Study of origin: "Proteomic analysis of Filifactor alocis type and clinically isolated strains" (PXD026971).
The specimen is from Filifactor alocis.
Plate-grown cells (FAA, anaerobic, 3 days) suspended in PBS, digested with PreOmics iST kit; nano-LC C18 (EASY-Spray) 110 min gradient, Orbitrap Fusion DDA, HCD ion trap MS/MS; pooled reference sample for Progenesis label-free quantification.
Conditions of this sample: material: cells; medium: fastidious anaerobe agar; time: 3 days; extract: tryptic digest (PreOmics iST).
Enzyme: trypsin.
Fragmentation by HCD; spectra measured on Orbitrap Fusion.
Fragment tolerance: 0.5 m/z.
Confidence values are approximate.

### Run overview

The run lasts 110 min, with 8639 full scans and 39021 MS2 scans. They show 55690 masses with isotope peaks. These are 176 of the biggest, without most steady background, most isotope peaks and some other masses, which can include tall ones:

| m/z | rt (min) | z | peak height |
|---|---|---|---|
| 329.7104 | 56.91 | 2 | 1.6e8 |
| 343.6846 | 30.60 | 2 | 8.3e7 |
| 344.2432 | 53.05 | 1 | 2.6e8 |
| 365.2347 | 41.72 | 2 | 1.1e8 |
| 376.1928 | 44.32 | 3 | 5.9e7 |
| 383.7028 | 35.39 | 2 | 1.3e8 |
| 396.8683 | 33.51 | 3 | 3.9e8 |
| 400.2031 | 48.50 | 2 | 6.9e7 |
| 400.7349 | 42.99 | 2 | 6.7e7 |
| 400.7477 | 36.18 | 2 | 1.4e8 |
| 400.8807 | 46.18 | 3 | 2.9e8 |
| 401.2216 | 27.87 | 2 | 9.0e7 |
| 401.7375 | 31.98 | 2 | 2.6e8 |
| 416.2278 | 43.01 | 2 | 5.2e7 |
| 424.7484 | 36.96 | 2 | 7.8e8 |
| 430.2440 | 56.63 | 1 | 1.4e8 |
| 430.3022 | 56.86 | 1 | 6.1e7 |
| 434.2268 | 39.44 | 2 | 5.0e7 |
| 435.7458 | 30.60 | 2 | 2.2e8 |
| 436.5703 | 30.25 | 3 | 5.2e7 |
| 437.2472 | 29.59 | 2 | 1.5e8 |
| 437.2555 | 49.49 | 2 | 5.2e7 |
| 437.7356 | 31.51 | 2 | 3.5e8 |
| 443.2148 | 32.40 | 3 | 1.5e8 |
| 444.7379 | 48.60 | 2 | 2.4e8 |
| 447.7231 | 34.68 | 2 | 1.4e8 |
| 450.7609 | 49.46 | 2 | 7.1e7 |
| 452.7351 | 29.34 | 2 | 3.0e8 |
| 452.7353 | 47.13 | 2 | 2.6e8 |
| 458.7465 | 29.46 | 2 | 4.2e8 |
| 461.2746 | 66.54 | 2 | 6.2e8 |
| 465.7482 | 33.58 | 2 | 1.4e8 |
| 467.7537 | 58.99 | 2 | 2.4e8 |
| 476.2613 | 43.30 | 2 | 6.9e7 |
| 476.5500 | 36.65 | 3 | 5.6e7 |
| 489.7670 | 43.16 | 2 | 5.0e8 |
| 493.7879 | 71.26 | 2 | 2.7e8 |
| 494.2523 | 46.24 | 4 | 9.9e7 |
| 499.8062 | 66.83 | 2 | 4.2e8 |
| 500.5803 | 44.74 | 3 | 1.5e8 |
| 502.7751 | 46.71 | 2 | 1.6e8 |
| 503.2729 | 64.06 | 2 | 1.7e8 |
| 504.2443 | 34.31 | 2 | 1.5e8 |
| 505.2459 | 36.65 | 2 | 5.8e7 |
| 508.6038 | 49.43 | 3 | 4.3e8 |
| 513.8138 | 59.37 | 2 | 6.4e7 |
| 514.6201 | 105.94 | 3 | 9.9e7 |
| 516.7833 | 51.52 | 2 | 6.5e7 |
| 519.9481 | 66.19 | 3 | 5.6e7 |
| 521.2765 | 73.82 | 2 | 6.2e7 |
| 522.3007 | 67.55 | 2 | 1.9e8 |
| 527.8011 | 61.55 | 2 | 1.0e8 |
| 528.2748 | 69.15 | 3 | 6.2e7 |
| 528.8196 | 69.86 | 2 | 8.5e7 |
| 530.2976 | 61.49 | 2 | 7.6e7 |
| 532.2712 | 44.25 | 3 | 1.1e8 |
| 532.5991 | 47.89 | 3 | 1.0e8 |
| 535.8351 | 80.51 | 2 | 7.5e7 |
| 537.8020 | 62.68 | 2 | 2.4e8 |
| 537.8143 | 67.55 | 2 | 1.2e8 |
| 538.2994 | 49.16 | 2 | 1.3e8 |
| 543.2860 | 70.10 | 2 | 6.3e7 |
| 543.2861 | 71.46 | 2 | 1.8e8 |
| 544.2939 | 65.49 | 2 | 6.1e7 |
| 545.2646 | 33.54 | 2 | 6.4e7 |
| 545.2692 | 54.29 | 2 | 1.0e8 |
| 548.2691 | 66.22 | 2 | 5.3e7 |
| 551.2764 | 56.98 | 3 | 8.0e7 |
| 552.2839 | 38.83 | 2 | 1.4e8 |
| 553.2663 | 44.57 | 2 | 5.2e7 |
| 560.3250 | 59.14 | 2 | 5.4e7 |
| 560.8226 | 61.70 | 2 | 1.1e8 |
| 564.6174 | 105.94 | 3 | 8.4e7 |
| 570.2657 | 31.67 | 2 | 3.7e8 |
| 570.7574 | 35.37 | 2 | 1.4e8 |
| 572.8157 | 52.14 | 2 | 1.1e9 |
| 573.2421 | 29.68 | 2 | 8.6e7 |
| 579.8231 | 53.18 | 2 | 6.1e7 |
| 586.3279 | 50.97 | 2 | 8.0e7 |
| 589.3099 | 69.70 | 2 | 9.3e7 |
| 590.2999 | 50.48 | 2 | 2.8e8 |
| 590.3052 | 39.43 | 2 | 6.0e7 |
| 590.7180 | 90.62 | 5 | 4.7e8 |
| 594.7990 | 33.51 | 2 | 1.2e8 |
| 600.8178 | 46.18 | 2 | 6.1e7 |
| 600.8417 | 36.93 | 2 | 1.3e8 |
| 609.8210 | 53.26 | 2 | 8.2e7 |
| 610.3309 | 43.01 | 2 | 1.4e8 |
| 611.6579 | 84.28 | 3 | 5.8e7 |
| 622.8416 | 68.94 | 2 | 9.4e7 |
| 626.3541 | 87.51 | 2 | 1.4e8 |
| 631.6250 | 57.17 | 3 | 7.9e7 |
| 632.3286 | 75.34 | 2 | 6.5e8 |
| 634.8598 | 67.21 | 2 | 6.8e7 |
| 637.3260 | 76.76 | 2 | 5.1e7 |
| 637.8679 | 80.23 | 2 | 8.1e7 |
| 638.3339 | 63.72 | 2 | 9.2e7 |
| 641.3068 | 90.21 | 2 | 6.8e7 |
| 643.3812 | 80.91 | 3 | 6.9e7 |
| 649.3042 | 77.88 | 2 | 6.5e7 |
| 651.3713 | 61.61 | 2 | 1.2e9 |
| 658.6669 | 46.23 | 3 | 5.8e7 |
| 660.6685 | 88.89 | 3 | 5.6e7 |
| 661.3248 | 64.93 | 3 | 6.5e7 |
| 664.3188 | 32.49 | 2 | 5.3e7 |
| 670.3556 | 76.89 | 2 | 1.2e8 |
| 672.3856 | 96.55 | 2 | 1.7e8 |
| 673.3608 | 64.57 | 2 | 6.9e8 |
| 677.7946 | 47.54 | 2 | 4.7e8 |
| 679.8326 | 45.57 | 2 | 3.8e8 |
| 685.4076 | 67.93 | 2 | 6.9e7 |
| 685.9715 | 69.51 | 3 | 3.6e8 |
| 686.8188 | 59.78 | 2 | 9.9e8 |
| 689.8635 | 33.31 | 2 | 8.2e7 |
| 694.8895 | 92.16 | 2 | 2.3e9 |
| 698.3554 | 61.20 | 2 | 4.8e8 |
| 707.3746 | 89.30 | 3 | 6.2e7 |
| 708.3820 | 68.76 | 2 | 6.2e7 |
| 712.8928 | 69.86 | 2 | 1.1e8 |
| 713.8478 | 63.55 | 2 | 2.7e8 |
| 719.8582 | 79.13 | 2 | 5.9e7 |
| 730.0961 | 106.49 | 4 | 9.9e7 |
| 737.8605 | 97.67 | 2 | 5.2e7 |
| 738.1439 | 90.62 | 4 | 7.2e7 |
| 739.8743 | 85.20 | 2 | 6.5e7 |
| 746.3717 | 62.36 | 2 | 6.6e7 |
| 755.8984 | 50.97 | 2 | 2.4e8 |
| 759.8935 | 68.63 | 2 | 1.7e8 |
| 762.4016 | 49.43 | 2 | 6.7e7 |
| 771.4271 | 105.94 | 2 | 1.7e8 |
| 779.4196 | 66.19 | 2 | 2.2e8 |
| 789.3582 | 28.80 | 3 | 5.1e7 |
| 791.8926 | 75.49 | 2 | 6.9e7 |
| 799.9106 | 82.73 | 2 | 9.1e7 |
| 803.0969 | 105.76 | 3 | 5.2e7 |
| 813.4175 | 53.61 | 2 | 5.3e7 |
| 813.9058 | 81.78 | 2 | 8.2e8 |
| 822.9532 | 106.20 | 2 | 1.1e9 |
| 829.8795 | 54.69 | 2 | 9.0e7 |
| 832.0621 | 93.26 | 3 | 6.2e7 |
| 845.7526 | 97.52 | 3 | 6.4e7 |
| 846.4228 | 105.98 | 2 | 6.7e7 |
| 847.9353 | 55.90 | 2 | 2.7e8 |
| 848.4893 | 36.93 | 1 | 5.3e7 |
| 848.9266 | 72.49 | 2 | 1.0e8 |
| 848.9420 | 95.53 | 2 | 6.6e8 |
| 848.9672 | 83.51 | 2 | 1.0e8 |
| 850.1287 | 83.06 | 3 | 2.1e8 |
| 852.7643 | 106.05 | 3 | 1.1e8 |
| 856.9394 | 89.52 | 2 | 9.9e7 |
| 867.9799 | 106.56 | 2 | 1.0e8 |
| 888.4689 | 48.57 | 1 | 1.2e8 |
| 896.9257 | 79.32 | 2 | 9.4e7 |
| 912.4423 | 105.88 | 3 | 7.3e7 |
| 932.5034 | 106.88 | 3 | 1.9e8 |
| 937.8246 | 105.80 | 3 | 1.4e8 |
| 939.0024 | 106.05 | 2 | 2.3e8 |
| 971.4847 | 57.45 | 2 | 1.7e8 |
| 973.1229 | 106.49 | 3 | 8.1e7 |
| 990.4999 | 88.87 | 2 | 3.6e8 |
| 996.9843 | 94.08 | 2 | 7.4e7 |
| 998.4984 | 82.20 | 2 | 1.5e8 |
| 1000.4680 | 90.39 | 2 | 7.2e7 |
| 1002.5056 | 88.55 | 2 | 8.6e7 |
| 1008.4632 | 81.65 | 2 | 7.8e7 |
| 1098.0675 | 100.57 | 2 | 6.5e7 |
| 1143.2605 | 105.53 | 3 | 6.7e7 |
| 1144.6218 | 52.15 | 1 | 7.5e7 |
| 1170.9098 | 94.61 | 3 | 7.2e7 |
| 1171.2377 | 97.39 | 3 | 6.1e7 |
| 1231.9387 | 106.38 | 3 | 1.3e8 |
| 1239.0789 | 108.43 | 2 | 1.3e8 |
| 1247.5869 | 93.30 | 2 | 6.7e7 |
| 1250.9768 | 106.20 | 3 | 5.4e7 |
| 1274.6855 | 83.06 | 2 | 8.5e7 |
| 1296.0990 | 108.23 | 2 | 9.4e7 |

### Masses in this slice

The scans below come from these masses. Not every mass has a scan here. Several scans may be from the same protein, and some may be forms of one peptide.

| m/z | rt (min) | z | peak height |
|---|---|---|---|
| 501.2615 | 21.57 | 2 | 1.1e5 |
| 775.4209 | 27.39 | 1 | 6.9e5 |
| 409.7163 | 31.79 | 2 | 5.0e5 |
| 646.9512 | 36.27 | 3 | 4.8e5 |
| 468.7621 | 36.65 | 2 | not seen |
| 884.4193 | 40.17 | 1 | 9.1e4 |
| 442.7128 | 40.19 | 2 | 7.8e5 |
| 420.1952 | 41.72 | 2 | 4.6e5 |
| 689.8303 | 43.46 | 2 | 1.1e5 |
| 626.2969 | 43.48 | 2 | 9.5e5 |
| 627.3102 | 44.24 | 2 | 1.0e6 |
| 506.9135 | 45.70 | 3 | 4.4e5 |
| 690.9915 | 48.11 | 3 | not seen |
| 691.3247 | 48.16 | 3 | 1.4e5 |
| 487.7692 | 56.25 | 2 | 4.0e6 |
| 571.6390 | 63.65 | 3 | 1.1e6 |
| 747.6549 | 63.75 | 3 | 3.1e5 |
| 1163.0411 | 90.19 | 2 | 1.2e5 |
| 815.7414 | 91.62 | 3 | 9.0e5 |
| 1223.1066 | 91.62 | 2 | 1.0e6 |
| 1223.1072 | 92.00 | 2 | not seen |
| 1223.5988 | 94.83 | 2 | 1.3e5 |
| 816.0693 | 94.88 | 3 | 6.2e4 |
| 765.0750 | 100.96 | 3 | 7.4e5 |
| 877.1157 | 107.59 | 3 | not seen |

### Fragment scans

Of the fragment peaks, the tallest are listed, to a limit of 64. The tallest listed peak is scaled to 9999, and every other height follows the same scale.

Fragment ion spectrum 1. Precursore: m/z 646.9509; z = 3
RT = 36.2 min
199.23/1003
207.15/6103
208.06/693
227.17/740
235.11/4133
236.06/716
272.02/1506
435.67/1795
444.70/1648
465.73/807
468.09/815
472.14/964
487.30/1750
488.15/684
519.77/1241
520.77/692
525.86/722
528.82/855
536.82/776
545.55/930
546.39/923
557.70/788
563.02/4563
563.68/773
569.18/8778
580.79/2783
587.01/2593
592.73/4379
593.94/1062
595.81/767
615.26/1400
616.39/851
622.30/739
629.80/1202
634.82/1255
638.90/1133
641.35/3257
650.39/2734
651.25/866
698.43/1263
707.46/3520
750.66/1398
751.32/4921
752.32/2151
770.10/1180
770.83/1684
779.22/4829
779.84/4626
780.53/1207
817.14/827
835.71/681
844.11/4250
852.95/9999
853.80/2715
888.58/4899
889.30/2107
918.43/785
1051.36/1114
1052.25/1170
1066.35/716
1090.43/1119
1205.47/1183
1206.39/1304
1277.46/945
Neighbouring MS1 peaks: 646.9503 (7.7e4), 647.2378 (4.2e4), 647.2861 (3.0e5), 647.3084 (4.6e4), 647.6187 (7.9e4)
What it could be:
* YAFGSHADSDHTYNTPR | near certain
Protein: Dipeptidase (pepD, D6GQM1)
Fragment ions:
- y2, 272.02
- y4, 487.30
- y5, 650.39
- y6, 751.32
- y7^2, 444.70
- y9, 1090.43
- y10, 1205.47
- y11^2, 638.90
- y12^2, 707.46
- y12^3, 472.14
- y13^2, 750.66
- y14^2, 779.22
- y15^2, 852.95
- y15^3, 569.18
- y16^3, 592.73
- b2, 235.11
- b10, 1051.36
- y9-18^2, 536.82
- y11-18^2, 629.80
- y12-18^2, 698.43
- y15-18^2, 844.11
- b9-18, 918.43
- a2, 207.15
- y7 or y16^2, 888.58
- p-18^3, 641.35
- y4 isotope, 488.15
- y5 isotope, 651.25
- y6 isotope, 752.32

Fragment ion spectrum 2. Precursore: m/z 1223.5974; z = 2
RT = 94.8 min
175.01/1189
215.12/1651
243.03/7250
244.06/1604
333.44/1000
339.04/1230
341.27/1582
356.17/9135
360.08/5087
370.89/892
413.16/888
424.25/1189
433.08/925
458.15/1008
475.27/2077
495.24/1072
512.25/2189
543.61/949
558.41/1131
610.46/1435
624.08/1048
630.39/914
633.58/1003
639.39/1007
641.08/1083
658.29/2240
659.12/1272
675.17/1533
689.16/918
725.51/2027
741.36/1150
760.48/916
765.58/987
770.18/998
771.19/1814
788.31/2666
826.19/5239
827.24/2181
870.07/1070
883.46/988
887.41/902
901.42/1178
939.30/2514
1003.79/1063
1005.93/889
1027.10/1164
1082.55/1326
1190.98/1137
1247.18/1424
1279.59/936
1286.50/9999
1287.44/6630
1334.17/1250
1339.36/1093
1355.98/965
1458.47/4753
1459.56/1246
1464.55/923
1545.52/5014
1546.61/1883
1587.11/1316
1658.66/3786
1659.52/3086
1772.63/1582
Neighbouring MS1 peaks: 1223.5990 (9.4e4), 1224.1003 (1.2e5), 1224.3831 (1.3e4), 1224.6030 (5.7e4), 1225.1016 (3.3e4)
What it could be:
* NQLVGYLLSGDPSYITSYN[Deamidated]NAR | very likely
Protein: UPF0297 protein HMPREF0389_00967 (HMPREF0389_00967, D6GQJ2)
Fragment ions:
- y1, 175.01
- y3, 360.08
- y4, 475.27
- y7, 826.19
- y8, 939.30
- y11, 1286.50
- y13, 1458.47
- y14, 1545.52
- y15, 1658.66
- b2, 243.03
- b3, 356.17
- b5, 512.25
- b6, 675.17
- b7, 788.31
- b8, 901.42
- y4-17, 458.15
- b3-17, 339.04
- b5-17, 495.24
- b6-17, 658.29
- b7-18, 770.18
- b7-17, 771.19
- b8-18, 883.46
- a2, 215.12
- a7, 760.48
- b6-17 isotope, 659.12
- y7 isotope, 827.24
- y11 isotope, 1287.44
- y13 isotope, 1459.56
- y14 isotope, 1546.61
- y15 isotope, 1659.52

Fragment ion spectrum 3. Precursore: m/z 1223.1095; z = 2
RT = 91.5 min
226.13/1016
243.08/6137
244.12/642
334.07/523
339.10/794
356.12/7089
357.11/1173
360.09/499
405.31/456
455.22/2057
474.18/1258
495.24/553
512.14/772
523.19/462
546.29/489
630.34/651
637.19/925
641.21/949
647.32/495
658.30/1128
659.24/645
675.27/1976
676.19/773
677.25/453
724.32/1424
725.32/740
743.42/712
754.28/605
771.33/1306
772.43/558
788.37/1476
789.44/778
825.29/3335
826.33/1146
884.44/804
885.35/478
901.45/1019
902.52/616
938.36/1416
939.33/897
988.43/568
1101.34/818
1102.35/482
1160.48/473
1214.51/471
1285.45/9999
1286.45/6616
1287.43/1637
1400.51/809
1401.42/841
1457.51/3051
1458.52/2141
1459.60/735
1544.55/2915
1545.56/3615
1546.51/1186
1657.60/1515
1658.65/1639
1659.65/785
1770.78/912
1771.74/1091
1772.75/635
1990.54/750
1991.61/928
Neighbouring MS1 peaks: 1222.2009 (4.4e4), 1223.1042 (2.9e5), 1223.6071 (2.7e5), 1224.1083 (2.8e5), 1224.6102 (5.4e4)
Relative to scan 2, this peptide measures about 0.98 Da lighter. Shared peaks include that scan's b2, b3, b5, b6, b7, b8 and y3.
What it could be:
* NQLVGYLLSGDPSYITSYNNAR | near certain
Protein: UPF0297 protein HMPREF0389_00967 (HMPREF0389_00967, D6GQJ2)
Fragment ions:
- y3, 360.09
- y4, 474.18
- y5, 637.19
- y6, 724.32
- y7, 825.29
- y8, 938.36
- y9, 1101.34
- y11, 1285.45
- y12, 1400.51
- y13, 1457.51
- y14, 1544.55
- y15, 1657.60
- y16, 1770.78
- b2, 243.08
- b3, 356.12
- b4, 455.22
- b5, 512.14
- b6, 675.27
- b7, 788.37
- b8, 901.45
- b9, 988.43
- b11, 1160.48
- b2-17, 226.13
- b3-17, 339.10
- b5-17, 495.24
- b6-17, 658.30
- b7-17, 771.33
- b8-17, 884.44
- a6, 647.32
- b3 isotope, 357.11
- b6 isotope, 676.19
- y6 isotope, 725.32
- b7-17 isotope, 772.43
- b7 isotope, 789.44
- y7 isotope, 826.33
- b8-17 isotope, 885.35
- b8 isotope, 902.52
- y8 isotope, 939.33
- y9 isotope, 1102.35
- y11 isotope, 1286.45
- y12 isotope, 1401.42
- y13 isotope, 1458.52
- y15 isotope, 1658.65
- y16 isotope, 1771.74

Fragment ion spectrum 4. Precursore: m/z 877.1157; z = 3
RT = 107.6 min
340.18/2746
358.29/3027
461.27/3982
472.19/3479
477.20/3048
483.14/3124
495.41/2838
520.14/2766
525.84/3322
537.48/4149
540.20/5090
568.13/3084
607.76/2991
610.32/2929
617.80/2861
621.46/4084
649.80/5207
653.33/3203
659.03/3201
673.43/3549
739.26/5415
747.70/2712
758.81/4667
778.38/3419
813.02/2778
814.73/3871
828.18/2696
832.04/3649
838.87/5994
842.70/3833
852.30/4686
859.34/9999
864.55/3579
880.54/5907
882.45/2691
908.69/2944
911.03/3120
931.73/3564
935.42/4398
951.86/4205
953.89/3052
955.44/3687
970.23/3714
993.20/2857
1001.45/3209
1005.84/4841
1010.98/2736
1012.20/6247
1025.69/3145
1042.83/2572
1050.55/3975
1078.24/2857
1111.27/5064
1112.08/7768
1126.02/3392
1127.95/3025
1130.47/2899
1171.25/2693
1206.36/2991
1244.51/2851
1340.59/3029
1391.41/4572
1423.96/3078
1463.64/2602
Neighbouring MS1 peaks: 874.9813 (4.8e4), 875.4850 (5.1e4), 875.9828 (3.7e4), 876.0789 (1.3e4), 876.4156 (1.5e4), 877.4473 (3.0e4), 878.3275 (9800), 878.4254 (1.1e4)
What it could be: no peptide assigned

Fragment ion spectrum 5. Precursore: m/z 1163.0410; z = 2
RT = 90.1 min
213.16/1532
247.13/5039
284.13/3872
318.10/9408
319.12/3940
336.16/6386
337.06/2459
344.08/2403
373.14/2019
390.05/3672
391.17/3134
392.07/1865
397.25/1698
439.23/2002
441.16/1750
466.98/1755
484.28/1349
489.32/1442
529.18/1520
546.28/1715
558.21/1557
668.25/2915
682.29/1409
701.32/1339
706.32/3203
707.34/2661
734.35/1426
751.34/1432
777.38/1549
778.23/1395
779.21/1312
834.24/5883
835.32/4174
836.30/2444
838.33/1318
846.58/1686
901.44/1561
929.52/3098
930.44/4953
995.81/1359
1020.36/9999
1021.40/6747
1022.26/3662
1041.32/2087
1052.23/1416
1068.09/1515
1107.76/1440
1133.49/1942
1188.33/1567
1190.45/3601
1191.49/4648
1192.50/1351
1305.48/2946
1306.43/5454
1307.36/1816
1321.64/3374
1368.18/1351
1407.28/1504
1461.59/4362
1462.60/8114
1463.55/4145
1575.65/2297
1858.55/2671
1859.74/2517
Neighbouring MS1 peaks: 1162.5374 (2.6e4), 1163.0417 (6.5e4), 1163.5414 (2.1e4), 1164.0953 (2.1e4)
What it could be:
* YTAMPDALGVDGIWGAC[Carbamidomethyl]GVNEK as its M+1 isotope | near certain
Protein: Dipeptidase (pepD, D6GQM1)
Fragment ions:
- y3, 390.05
- y4, 489.32
- y5, 546.28
- y6, 706.32
- y7, 777.38
- y8, 834.24
- y9, 1020.36
- y10, 1133.49
- y11, 1190.45
- y12, 1305.48
- y14, 1461.59
- y18^2, 929.52
- b3, 336.16
- b4, 466.98
- b12, 1191.49
- y3-17, 373.14
- y5-17, 529.18
- b3-18, 318.10
- y9 isotope, 1021.40
- b12 isotope, 1192.50

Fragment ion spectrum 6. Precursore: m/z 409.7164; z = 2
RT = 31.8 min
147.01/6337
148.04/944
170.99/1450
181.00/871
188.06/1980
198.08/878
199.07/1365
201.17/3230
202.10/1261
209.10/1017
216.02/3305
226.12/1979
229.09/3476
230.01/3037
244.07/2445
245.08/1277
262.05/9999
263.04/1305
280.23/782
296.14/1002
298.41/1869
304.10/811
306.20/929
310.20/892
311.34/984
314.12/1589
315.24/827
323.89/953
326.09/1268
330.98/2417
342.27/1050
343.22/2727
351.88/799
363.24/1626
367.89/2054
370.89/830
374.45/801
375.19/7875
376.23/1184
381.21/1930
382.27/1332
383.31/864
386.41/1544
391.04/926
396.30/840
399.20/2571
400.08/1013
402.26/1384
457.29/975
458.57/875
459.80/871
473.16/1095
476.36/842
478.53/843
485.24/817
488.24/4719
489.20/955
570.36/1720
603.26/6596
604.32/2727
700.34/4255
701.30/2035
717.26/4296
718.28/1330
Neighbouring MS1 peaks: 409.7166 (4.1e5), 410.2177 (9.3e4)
What it could be:
* TNDLLDK | near certain
Protein: Dipeptidase (pepD, D6GQM1)
Fragment ions:
- y1, 147.01
- y2, 262.05
- y3, 375.19
- y4, 488.24
- y5, 603.26
- y6, 717.26
- b2, 216.02
- b3, 330.98
- y2-18, 244.07
- b2-18, 198.08
- b2-17, 199.07
- b3-17, 314.12
- a2, 188.06
- y3 isotope, 376.23
- y4 isotope, 489.20
- y5 isotope, 604.32
- y6 isotope, 718.28

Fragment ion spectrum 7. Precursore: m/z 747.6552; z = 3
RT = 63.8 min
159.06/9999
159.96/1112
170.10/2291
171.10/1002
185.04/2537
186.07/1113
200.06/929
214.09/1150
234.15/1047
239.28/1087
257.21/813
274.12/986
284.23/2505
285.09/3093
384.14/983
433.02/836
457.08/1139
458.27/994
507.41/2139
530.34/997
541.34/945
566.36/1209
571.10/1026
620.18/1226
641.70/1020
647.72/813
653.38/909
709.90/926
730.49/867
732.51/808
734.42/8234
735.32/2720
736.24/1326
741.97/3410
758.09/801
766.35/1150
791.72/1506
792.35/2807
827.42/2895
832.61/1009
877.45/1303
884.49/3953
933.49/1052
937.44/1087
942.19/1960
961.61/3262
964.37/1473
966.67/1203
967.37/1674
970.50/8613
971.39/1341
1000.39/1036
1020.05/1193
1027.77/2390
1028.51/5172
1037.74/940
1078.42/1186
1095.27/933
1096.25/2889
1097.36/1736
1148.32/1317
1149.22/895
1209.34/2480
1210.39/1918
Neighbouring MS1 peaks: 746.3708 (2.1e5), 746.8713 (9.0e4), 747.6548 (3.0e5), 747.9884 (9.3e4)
What it could be:
* WDGDNADYRPDSDNLSWSK | near certain
Protein: Dipeptidase (pepD, D6GQM1)
Fragment ions:
- y2, 234.15
- y4, 507.41
- y5, 620.18
- y6, 734.42
- y13^2, 792.35
- y14^2, 827.42
- y15^2, 884.49
- y16^2, 942.19
- y17^2, 970.50
- b8, 937.44
- y17-18^2, 961.61
- b5-17, 571.10
- a2, 274.12
- p-18^3, 741.97
- W immonium, 159.06
- y6 isotope, 735.32

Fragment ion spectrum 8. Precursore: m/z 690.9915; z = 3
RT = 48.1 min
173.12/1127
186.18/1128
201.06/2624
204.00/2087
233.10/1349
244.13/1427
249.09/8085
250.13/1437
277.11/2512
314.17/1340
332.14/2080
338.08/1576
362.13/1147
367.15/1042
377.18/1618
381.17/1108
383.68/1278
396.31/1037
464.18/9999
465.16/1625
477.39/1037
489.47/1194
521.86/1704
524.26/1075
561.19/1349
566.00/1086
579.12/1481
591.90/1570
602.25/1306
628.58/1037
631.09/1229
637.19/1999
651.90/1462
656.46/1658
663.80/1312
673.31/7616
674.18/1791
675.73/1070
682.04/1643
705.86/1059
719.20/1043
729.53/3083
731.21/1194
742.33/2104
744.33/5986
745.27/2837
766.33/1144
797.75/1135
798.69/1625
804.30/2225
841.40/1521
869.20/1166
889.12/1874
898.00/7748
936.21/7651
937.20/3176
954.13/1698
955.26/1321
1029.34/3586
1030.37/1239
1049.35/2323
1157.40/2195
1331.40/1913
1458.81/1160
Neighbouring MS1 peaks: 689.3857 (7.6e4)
What it could be:
* YLLSHHYQGTEYDPYGK | near certain
Protein: Dipeptidase (pepD, D6GQM1)
Fragment ions:
- y2, 204.00
- y3, 367.15
- y4, 464.18
- y6, 742.33
- y9, 1029.34
- y10, 1157.40
- y12^2, 729.53
- y13^2, 797.75
- y14^2, 841.40
- y15^2, 898.00
- b2, 277.11
- b8^2, 521.86
- b13^2, 804.30
- y11-18^2, 651.90
- b10-18^2, 591.90
- b11-18^2, 656.46
- a2, 249.09
- a3, 362.13
- y5-18 or y14^3, 561.19
- y5 or y10^2, 579.12
- y4 isotope, 465.16
- y9 isotope, 1030.37

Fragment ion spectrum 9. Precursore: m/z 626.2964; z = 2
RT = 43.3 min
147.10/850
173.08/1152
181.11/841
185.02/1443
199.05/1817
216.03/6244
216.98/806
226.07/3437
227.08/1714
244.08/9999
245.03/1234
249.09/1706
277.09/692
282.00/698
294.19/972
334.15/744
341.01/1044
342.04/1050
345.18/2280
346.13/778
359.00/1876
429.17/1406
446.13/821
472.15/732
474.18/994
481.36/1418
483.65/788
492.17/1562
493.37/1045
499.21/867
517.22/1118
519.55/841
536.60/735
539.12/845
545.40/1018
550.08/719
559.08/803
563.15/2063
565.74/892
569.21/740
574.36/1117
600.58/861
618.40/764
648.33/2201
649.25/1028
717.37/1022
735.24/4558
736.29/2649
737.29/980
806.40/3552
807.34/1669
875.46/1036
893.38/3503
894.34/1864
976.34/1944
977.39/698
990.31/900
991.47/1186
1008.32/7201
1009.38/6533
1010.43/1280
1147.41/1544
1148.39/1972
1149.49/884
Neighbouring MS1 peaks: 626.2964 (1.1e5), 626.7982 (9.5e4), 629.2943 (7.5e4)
What it could be:
* NEDSASGVFTPK | near certain
Protein: Dipeptidase (pepD, D6GQM1)
Fragment ions:
- y1, 147.10
- y2, 244.08
- y3, 345.18
- y4, 492.17
- y6, 648.33
- y7, 735.24
- y8, 806.40
- y9, 893.38
- y11^2, 569.21
- b3, 359.00
- b4, 446.13
- b5, 517.22
- y4-18, 474.18
- b3-18, 341.01
- b3-17, 342.04
- b10-18, 990.31
- a2, 216.03
- y2-18 or b2-18, 226.07
- y10 or b10, 1008.32
- y6 isotope, 649.25
- y7 isotope, 736.29
- y8 isotope, 807.34
- y9 isotope, 894.34

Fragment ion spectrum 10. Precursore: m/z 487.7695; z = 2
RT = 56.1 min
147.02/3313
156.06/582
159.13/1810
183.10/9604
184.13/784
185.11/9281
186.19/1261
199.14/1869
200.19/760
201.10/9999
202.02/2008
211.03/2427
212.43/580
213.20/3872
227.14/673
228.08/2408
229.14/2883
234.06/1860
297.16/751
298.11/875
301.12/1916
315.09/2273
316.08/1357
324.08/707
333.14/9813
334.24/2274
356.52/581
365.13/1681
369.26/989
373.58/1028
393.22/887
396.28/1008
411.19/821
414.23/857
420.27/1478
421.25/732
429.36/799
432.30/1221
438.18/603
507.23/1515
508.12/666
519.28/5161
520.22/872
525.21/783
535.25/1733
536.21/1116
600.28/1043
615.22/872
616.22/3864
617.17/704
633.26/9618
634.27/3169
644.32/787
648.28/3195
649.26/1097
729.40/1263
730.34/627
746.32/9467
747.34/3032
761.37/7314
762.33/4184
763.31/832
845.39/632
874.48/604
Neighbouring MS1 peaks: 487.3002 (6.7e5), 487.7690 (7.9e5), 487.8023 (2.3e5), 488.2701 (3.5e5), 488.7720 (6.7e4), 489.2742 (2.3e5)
What it could be:
* EVLNSVWK | near certain
Protein: UPF0297 protein HMPREF0389_00967 (HMPREF0389_00967, D6GQJ2)
Fragment ions:
- y1, 147.02
- y2, 333.14
- y3, 432.30
- y4, 519.28
- y5, 633.26
- y6, 746.32
- y6^2, 373.58
- y7, 845.39
- b2, 229.14
- y2-18, 315.09
- y3-18, 414.23
- y5-18, 615.22
- b2-18, 211.03
- b3-18, 324.08
- b4-18, 438.18
- b5-18, 525.21
- a2, 201.10
- W immonium, 159.13
- y4 isotope, 520.22
- y5 isotope, 634.27
- y6 isotope, 747.34

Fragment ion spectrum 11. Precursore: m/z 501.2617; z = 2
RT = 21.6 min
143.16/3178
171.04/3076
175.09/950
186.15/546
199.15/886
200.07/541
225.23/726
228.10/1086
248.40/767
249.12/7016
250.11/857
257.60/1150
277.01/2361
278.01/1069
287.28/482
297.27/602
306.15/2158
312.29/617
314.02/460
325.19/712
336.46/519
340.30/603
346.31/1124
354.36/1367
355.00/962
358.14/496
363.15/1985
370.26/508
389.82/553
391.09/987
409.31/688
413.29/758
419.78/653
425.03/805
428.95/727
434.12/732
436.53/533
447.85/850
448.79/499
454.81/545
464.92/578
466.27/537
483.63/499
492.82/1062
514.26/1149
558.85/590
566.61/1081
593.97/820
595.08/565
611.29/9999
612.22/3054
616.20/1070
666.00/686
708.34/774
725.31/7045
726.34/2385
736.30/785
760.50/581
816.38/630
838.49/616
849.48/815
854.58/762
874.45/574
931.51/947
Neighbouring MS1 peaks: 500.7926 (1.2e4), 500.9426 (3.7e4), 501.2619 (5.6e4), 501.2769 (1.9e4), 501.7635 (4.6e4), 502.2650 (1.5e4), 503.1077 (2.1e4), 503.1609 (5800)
What it could be:
* YLNPTTHR | near certain
Protein: Dipeptidase (pepD, D6GQM1)
Fragment ions:
- y1, 175.09
- y3, 413.29
- y4, 514.26
- y4^2, 257.60
- y5, 611.29
- y5^2, 306.15
- y6, 725.31
- y7, 838.49
- y7^2, 419.78
- b2, 277.01
- b3, 391.09
- y6-17, 708.34
- y6-18^2, 354.36
- a2, 249.12
- a3, 363.15
- y5 isotope, 612.22
- y6 isotope, 726.34

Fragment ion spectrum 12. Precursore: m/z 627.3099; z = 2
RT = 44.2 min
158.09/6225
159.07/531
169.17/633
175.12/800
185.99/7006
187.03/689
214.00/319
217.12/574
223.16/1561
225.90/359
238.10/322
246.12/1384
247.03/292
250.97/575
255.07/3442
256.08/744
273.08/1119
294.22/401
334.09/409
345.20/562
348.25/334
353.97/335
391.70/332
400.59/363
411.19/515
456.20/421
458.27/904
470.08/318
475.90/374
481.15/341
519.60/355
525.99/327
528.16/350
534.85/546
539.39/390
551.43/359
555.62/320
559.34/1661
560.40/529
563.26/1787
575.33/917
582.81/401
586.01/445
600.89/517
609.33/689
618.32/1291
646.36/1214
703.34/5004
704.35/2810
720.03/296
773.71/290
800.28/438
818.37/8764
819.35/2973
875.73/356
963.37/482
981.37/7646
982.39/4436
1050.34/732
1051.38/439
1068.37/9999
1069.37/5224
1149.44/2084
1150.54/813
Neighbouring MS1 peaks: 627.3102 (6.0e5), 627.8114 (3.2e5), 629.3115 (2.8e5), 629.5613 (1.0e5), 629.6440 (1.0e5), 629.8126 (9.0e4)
What it could be:
* NASYDGSTLVAR | near certain
Protein: Dipeptidase (pepD, D6GQM1)
Fragment ions:
- y1, 175.12
- y2, 246.12
- y3, 345.20
- y4, 458.27
- y5, 559.34
- y6, 646.36
- y7, 703.34
- y8, 818.37
- y9, 981.37
- y10, 1068.37
- y10^2, 534.85
- b2, 185.99
- b3, 273.08
- y9-18, 963.37
- b2-17, 169.17
- b3-18, 255.07
- a2, 158.09
- p-18^2, 618.32
- y5 isotope, 560.40
- y7 isotope, 704.35
- y8 isotope, 819.35
- y9 isotope, 982.39
- y10 isotope, 1069.37

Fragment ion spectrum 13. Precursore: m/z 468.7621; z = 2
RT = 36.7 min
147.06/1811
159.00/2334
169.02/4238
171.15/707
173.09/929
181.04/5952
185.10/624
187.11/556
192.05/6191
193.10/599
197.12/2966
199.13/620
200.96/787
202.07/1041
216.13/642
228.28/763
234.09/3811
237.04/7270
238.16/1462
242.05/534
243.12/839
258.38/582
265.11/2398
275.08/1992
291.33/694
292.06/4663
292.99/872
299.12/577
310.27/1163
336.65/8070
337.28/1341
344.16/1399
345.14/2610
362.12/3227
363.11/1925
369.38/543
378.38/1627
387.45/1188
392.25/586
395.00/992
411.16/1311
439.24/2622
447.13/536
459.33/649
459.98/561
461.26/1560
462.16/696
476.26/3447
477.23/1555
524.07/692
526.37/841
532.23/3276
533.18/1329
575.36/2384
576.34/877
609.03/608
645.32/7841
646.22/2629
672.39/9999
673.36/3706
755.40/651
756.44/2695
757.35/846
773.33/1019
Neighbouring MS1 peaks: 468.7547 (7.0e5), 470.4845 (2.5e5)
What it could be:
* YQLAVQSK | near certain
Protein: Dipeptidase (pepD, D6GQM1)
Fragment ions:
- y1, 147.06
- y2, 234.09
- y3, 362.12
- y4, 461.26
- y5, 532.23
- y6, 645.32
- y7^2, 387.45
- b2, 292.06
- b4, 476.26
- b5, 575.36
- y2-18, 216.13
- y3-18, 344.16
- y3-17, 345.14
- y7-18, 755.40
- b2-17, 275.08
- y7 or b7-17, 773.33
- y5 isotope, 533.18
- b5 isotope, 576.34
- y6 isotope, 646.22

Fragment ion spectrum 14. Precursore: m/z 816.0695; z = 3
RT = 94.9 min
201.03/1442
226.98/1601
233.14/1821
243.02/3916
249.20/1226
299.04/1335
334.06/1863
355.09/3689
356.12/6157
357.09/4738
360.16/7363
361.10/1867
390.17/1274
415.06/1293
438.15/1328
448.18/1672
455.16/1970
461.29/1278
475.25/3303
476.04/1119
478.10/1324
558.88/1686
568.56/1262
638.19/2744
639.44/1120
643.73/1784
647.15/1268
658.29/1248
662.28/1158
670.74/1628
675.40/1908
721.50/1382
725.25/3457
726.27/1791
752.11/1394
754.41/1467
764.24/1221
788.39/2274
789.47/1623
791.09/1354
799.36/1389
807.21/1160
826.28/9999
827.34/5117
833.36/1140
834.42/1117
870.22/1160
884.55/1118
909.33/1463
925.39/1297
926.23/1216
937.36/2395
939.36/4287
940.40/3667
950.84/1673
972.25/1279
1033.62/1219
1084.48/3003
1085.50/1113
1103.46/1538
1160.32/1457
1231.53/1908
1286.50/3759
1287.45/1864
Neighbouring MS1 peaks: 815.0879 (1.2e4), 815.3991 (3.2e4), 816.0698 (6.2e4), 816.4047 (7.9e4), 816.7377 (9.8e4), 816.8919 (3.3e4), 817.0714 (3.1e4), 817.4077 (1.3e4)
Same neutral mass as scan 2, at another charge and at about the same time. Shared peaks include that scan's b3, b6, b7, y3, y4, y7, y8 and y11.
What it could be:
* NQLVGYLLSGDPSYITSYN[Deamidated]NAR | likely
* NQLVGYLLSGDPSYITSYNN[Deamidated]AR | long shot
Too few site-determining ions to place the modification firmly.
Protein: UPF0297 protein HMPREF0389_00967 (HMPREF0389_00967, D6GQJ2)
Fragment ions (best match):
- y3, 360.16
- y4, 475.25
- y5, 638.19
- y6, 725.25
- y7, 826.28
- y8, 939.36
- y11, 1286.50
- y11^2, 643.73
- b2, 243.02
- b3, 356.12
- b4, 455.16
- b6, 675.40
- b7, 788.39
- b14^2, 754.41
- b4-17, 438.15
- b6-17, 658.29
- y3 isotope, 361.10
- y6 isotope, 726.27
- y7 isotope, 827.34
- y11 isotope, 1287.45

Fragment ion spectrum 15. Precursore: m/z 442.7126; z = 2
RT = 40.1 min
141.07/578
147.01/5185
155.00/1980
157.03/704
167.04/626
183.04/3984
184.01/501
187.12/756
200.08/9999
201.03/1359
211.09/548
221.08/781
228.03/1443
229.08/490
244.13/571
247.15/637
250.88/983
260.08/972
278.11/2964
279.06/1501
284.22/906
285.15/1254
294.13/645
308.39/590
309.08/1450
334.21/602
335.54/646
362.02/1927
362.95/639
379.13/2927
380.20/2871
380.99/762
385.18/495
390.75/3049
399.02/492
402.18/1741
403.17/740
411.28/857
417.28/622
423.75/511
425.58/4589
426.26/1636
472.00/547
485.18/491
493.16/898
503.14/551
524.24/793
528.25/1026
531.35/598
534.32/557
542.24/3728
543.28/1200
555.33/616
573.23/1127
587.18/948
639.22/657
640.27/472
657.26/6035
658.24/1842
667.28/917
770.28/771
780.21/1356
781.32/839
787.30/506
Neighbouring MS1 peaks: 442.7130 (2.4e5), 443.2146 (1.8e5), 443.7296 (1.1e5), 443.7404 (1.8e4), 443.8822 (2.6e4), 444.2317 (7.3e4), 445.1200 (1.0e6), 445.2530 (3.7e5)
What it could be:
* NLDYTMK | near certain
Protein: UPF0297 protein HMPREF0389_00967 (HMPREF0389_00967, D6GQJ2)
Fragment ions:
- y1, 147.01
- y2, 278.11
- y3, 379.13
- y4, 542.24
- y5, 657.26
- y6, 770.28
- b2, 228.03
- y2-18, 260.08
- y4-18, 524.24
- y5-18, 639.22
- b2-17, 211.09
- a2, 200.08
- y4 isotope, 543.28
- y5 isotope, 658.24

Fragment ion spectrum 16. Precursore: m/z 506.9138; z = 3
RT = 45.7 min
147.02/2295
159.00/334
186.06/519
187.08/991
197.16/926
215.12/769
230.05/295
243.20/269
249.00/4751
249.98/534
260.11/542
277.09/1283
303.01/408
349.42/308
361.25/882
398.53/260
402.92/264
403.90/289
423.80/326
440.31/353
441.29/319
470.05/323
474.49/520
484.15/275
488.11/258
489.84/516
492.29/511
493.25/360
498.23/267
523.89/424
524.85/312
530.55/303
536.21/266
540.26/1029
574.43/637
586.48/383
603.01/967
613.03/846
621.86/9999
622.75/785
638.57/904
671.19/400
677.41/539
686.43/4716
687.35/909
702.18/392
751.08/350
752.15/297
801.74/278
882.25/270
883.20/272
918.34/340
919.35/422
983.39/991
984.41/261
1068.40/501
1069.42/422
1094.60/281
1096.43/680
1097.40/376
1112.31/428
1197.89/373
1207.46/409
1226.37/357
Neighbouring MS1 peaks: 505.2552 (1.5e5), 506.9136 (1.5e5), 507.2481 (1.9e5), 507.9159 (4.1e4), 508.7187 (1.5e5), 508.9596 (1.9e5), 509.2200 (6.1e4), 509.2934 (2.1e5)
What it could be:
* FEYTRDNTMTIK | near certain
Protein: UPF0297 protein HMPREF0389_00967 (HMPREF0389_00967, D6GQJ2)
Fragment ions:
- y1, 147.02
- y3, 361.25
- y4, 492.29
- y8^2, 489.84
- y9^2, 540.26
- y10^2, 621.86
- y11^2, 686.43
- b2, 277.09
- y10-18^2, 613.03
- a2, 249.00

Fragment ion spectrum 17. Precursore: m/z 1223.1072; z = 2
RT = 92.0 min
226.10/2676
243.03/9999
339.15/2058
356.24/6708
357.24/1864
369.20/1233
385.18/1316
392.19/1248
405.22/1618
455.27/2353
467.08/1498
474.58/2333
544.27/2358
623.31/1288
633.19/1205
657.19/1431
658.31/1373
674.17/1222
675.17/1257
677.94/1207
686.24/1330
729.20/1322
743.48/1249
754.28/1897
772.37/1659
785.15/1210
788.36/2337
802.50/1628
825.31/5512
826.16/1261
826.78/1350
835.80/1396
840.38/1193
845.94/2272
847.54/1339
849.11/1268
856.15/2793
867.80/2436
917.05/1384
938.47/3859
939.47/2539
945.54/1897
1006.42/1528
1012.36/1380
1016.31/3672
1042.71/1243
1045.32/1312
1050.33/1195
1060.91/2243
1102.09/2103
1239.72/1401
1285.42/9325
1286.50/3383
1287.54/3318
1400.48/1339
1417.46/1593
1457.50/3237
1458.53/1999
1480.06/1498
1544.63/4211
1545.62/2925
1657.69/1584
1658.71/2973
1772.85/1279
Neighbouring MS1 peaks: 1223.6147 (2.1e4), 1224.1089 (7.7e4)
Same precursor as scan 3. Recurring here: scan 3's b7, y7, y8, y11, y12, y13, y14 and y15.
What it could be:
* NQLVGYLLSGDPSYITSYNNAR | near certain
Protein: UPF0297 protein HMPREF0389_00967 (HMPREF0389_00967, D6GQJ2)
Fragment ions:
- y7, 825.31
- y8, 938.47
- y11, 1285.42
- y12, 1400.48
- y13, 1457.50
- y13^2, 729.20
- y14, 1544.63
- y15, 1657.69
- y20^2, 1102.09
- b2, 243.03
- b3, 356.24
- b4, 455.27
- b6, 675.17
- b7, 788.36
- b2-17, 226.10
- b3-17, 339.15
- b6-18, 657.19
- b12-18, 1239.72
- b10 or y19^2, 1045.32
- b3 isotope, 357.24
- y7 isotope, 826.16
- y8 isotope, 939.47
- y11 isotope, 1286.50
- y13 isotope, 1458.53
- y14 isotope, 1545.62

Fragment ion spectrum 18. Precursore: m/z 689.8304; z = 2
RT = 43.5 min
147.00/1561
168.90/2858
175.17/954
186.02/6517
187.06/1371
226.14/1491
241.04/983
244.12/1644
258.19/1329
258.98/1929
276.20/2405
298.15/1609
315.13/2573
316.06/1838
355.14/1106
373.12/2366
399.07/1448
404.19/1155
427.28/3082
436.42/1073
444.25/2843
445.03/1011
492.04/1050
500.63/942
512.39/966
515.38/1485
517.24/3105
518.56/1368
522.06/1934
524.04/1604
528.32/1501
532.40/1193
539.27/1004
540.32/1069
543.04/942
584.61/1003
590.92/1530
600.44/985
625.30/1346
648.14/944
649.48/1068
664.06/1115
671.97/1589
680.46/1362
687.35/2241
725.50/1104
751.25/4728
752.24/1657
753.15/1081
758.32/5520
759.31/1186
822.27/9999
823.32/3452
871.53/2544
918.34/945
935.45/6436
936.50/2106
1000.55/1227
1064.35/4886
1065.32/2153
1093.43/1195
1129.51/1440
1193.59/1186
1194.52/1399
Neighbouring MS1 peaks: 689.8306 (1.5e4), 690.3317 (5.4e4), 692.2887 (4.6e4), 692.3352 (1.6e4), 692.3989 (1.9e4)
What it could be:
* ANEEIASM[Oxidation]LQEK | near certain
Protein: Dipeptidase (pepD, D6GQM1)
Fragment ions:
- y1, 147.00
- y2, 276.20
- y3, 404.19
- y4, 517.24
- y5, 664.06
- y6, 751.25
- y7, 822.27
- y8, 935.45
- y9, 1064.35
- y10, 1193.59
- b2, 186.02
- b3, 315.13
- b4, 444.25
- y2-18, 258.19
- y2-17, 258.98
- b2-17, 168.90
- b3-17, 298.15
- b4-17, 427.28
- b5-18, 539.27
- b5-17, 540.32
- y6 isotope, 752.24
- y7 isotope, 823.32
- y8 isotope, 936.50
- y9 isotope, 1065.32

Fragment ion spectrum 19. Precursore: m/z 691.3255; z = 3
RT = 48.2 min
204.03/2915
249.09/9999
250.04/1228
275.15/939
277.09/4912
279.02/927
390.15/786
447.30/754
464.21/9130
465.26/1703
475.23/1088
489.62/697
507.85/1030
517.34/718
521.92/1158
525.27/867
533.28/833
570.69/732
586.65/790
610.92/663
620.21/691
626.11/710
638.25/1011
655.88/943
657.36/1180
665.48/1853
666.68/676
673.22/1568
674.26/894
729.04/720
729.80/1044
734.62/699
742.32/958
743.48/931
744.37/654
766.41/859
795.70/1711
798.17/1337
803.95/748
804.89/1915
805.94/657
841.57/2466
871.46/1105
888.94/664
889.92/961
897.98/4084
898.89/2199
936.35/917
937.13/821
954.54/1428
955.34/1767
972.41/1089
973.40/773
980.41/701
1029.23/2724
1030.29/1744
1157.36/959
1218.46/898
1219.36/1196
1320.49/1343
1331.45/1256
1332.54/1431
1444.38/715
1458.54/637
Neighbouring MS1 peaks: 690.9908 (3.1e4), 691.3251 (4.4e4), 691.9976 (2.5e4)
What it could be:
* YLLSHHYQGTEYDPYGK as its M+1 isotope | near certain
Protein: Dipeptidase (pepD, D6GQM1)
Fragment ions:
- y2, 204.03
- y4, 464.21
- y6, 742.32
- y7, 871.46
- y8, 972.41
- y10, 1157.36
- y11, 1320.49
- y12^2, 729.80
- y13^2, 798.17
- y14^2, 841.57
- y15^2, 897.98
- y16^2, 954.54
- b2, 277.09
- b3, 390.15
- b8^2, 521.92
- b11^2, 665.48
- y4-17, 447.30
- y8-17, 955.34
- y15-18^2, 888.94
- a2, 249.09
- y4 isotope, 465.26
- y8 isotope, 973.40

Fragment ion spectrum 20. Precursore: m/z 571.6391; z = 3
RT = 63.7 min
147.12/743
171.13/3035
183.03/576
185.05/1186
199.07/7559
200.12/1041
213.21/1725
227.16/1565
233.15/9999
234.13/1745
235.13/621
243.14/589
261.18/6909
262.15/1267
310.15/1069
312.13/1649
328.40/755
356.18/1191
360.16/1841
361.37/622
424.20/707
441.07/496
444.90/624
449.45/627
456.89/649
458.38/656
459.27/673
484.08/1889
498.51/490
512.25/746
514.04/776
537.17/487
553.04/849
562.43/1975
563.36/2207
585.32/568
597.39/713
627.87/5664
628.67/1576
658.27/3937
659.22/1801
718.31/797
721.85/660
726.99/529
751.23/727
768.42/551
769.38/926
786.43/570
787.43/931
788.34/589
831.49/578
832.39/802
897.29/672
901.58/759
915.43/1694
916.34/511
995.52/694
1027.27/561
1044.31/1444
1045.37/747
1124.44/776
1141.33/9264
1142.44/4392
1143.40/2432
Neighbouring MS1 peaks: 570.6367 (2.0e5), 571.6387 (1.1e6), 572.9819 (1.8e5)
What it could be:
* FIVVLPEEQPHNYK | near certain
Protein: Dipeptidase (pepD, D6GQM1)
Fragment ions:
- y1, 147.12
- y2, 310.15
- y3, 424.20
- y5, 658.27
- y6, 786.43
- y7, 915.43
- y7^2, 458.38
- y8, 1044.31
- y9, 1141.33
- y10^2, 627.87
- y12^2, 726.99
- b2, 261.18
- b3, 360.16
- b4, 459.27
- y6-18, 768.42
- y6-17, 769.38
- y9-18^2, 562.43
- b2-18, 243.14
- a2, 233.15
- y5 isotope, 659.22
- y7 isotope, 916.34
- y8 isotope, 1045.37
- y9 isotope, 1142.44

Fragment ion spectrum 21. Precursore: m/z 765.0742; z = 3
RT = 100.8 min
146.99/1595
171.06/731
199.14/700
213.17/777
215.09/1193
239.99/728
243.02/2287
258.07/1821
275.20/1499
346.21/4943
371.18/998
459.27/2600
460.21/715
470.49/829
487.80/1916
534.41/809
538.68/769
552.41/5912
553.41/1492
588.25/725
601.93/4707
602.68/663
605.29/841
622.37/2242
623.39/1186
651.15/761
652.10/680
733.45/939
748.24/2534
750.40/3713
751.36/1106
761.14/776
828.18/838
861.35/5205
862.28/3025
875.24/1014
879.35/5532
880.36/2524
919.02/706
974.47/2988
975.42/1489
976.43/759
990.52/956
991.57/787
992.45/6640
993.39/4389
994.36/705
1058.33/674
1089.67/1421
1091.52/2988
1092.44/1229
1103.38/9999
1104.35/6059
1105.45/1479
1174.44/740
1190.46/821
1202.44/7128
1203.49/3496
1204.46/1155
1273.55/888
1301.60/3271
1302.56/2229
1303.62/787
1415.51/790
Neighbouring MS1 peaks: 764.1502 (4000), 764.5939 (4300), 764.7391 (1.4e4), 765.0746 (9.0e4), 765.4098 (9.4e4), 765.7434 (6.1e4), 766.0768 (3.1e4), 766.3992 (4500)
What it could be:
* AFERDEILEVVLEQYIAQK | near certain
Protein: UPF0297 protein HMPREF0389_00967 (HMPREF0389_00967, D6GQJ2)
Fragment ions:
- y1, 146.99
- y2, 275.20
- y3, 346.21
- y4, 459.27
- y5, 622.37
- y6, 750.40
- y7, 879.35
- y8, 992.45
- y9, 1091.52
- y10, 1190.46
- b6, 748.24
- b7, 861.35
- b8^2, 487.80
- b9, 1103.38
- b9^2, 552.41
- b10, 1202.44
- b10^2, 601.93
- b11, 1301.60
- y2-17, 258.07
- y5-17, 605.29
- y6-17, 733.45
- y4 isotope, 460.21
- y5 isotope, 623.39
- y6 isotope, 751.36
- b7 isotope, 862.28
- y7 isotope, 880.36
- y8 isotope, 993.39
- y9 isotope, 1092.44
- b9 isotope, 1104.35
- b10 isotope, 1203.49
- b11 isotope, 1302.56

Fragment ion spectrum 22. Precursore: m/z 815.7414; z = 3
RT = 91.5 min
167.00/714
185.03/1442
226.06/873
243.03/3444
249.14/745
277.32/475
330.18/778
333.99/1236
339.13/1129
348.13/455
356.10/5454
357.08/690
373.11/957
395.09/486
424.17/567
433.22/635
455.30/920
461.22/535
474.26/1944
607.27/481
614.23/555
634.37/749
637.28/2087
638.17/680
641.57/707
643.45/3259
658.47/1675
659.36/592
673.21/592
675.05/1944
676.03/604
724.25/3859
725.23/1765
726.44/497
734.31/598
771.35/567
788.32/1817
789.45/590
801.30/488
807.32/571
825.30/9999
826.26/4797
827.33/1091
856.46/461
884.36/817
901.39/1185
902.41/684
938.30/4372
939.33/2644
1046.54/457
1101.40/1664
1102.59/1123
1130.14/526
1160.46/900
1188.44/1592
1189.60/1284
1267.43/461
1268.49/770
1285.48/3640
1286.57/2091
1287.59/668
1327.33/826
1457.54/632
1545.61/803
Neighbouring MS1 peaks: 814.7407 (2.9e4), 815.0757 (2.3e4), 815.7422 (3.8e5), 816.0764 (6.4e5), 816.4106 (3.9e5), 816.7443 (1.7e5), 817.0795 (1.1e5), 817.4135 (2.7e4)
The same neutral mass as scan 3, at another charge and at about the same time. The peaks in common include that scan's y4, y5, y6, y7, y8, y9, y11 and y13.
What it could be:
* NQLVGYLLSGDPSYITSYNNAR | near certain
Protein: UPF0297 protein HMPREF0389_00967 (HMPREF0389_00967, D6GQJ2)
Fragment ions:
- y4, 474.26
- y5, 637.28
- y6, 724.25
- y7, 825.30
- y8, 938.30
- y9, 1101.40
- y10, 1188.44
- y11, 1285.48
- y11^2, 643.45
- y13, 1457.54
- b2, 243.03
- b3, 356.10
- b4, 455.30
- b7, 788.32
- b8, 901.39
- b11, 1160.46
- b13^2, 673.21
- y7-18, 807.32
- y11-18, 1267.43
- y11-17, 1268.49
- y11-18^2, 634.37
- b2-17, 226.06
- b3-17, 339.13
- b7-17, 771.35
- b8-17, 884.36
- b3 isotope, 357.08
- y5 isotope, 638.17
- y6 isotope, 725.23
- b7 isotope, 789.45
- y7 isotope, 826.26
- b8 isotope, 902.41
- y8 isotope, 939.33
- y9 isotope, 1102.59
- y10 isotope, 1189.60
- y11 isotope, 1286.57

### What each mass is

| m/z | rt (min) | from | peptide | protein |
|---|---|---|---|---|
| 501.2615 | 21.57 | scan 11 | YLNPTTHR | pepD |
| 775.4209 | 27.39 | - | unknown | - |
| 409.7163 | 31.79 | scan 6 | TNDLLDK | pepD |
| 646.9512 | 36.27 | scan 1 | YAFGSHADSDHTYNTPR | pepD |
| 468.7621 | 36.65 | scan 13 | YQLAVQSK | pepD |
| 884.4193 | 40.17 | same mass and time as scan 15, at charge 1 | NLDYTMK | UPF0297 protein HMPREF0389_00967 (D6GQJ2) |
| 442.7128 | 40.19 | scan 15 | NLDYTMK | UPF0297 protein HMPREF0389_00967 (D6GQJ2) |
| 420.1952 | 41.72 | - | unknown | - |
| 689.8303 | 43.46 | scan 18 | ANEEIASM[Oxidation]LQEK | pepD |
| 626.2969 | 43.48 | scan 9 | NEDSASGVFTPK | pepD |
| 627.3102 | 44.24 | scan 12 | NASYDGSTLVAR | pepD |
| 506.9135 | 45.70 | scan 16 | FEYTRDNTMTIK | UPF0297 protein HMPREF0389_00967 (D6GQJ2) |
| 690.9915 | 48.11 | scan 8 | YLLSHHYQGTEYDPYGK | pepD |
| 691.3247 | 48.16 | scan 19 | YLLSHHYQGTEYDPYGK as its M+1 isotope | pepD |
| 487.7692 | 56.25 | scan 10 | EVLNSVWK | UPF0297 protein HMPREF0389_00967 (D6GQJ2) |
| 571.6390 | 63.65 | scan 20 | FIVVLPEEQPHNYK | pepD |
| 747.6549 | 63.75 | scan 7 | WDGDNADYRPDSDNLSWSK | pepD |
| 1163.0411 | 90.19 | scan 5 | YTAMPDALGVDGIWGAC[Carbamidomethyl]GVNEK as its M+1 isotope | pepD |
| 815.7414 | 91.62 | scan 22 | NQLVGYLLSGDPSYITSYNNAR | UPF0297 protein HMPREF0389_00967 (D6GQJ2) |
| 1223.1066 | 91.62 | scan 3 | NQLVGYLLSGDPSYITSYNNAR | UPF0297 protein HMPREF0389_00967 (D6GQJ2) |
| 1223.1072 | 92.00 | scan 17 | NQLVGYLLSGDPSYITSYNNAR | UPF0297 protein HMPREF0389_00967 (D6GQJ2) |
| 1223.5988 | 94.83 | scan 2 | NQLVGYLLSGDPSYITSYN[Deamidated]NAR | UPF0297 protein HMPREF0389_00967 (D6GQJ2) |
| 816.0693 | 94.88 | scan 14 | NQLVGYLLSGDPSYITSYN[Deamidated]NAR (site uncertain) | UPF0297 protein HMPREF0389_00967 (D6GQJ2) |
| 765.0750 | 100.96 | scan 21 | AFERDEILEVVLEQYIAQK | UPF0297 protein HMPREF0389_00967 (D6GQJ2) |
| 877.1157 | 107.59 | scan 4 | unknown | - |

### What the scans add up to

- Scans 1, 5, 6, 7, 8, 9, 11, 12, 13, 18, 19 and 20: 11 peptides of Dipeptidase (pepD, D6GQM1). These scans cover residues 11-34, 36-49, 66-87, 250-266, 273-299, 312-328, 429-436 and 462-480 of its 498 residues.
- Scans 2, 3, 10, 14, 15, 16, 17, 21 and 22: 5 peptides of UPF0297 protein HMPREF0389_00967 (HMPREF0389_00967, D6GQJ2). These scans cover residues 7-33, 44-65 and 70-88 of its 88 residues.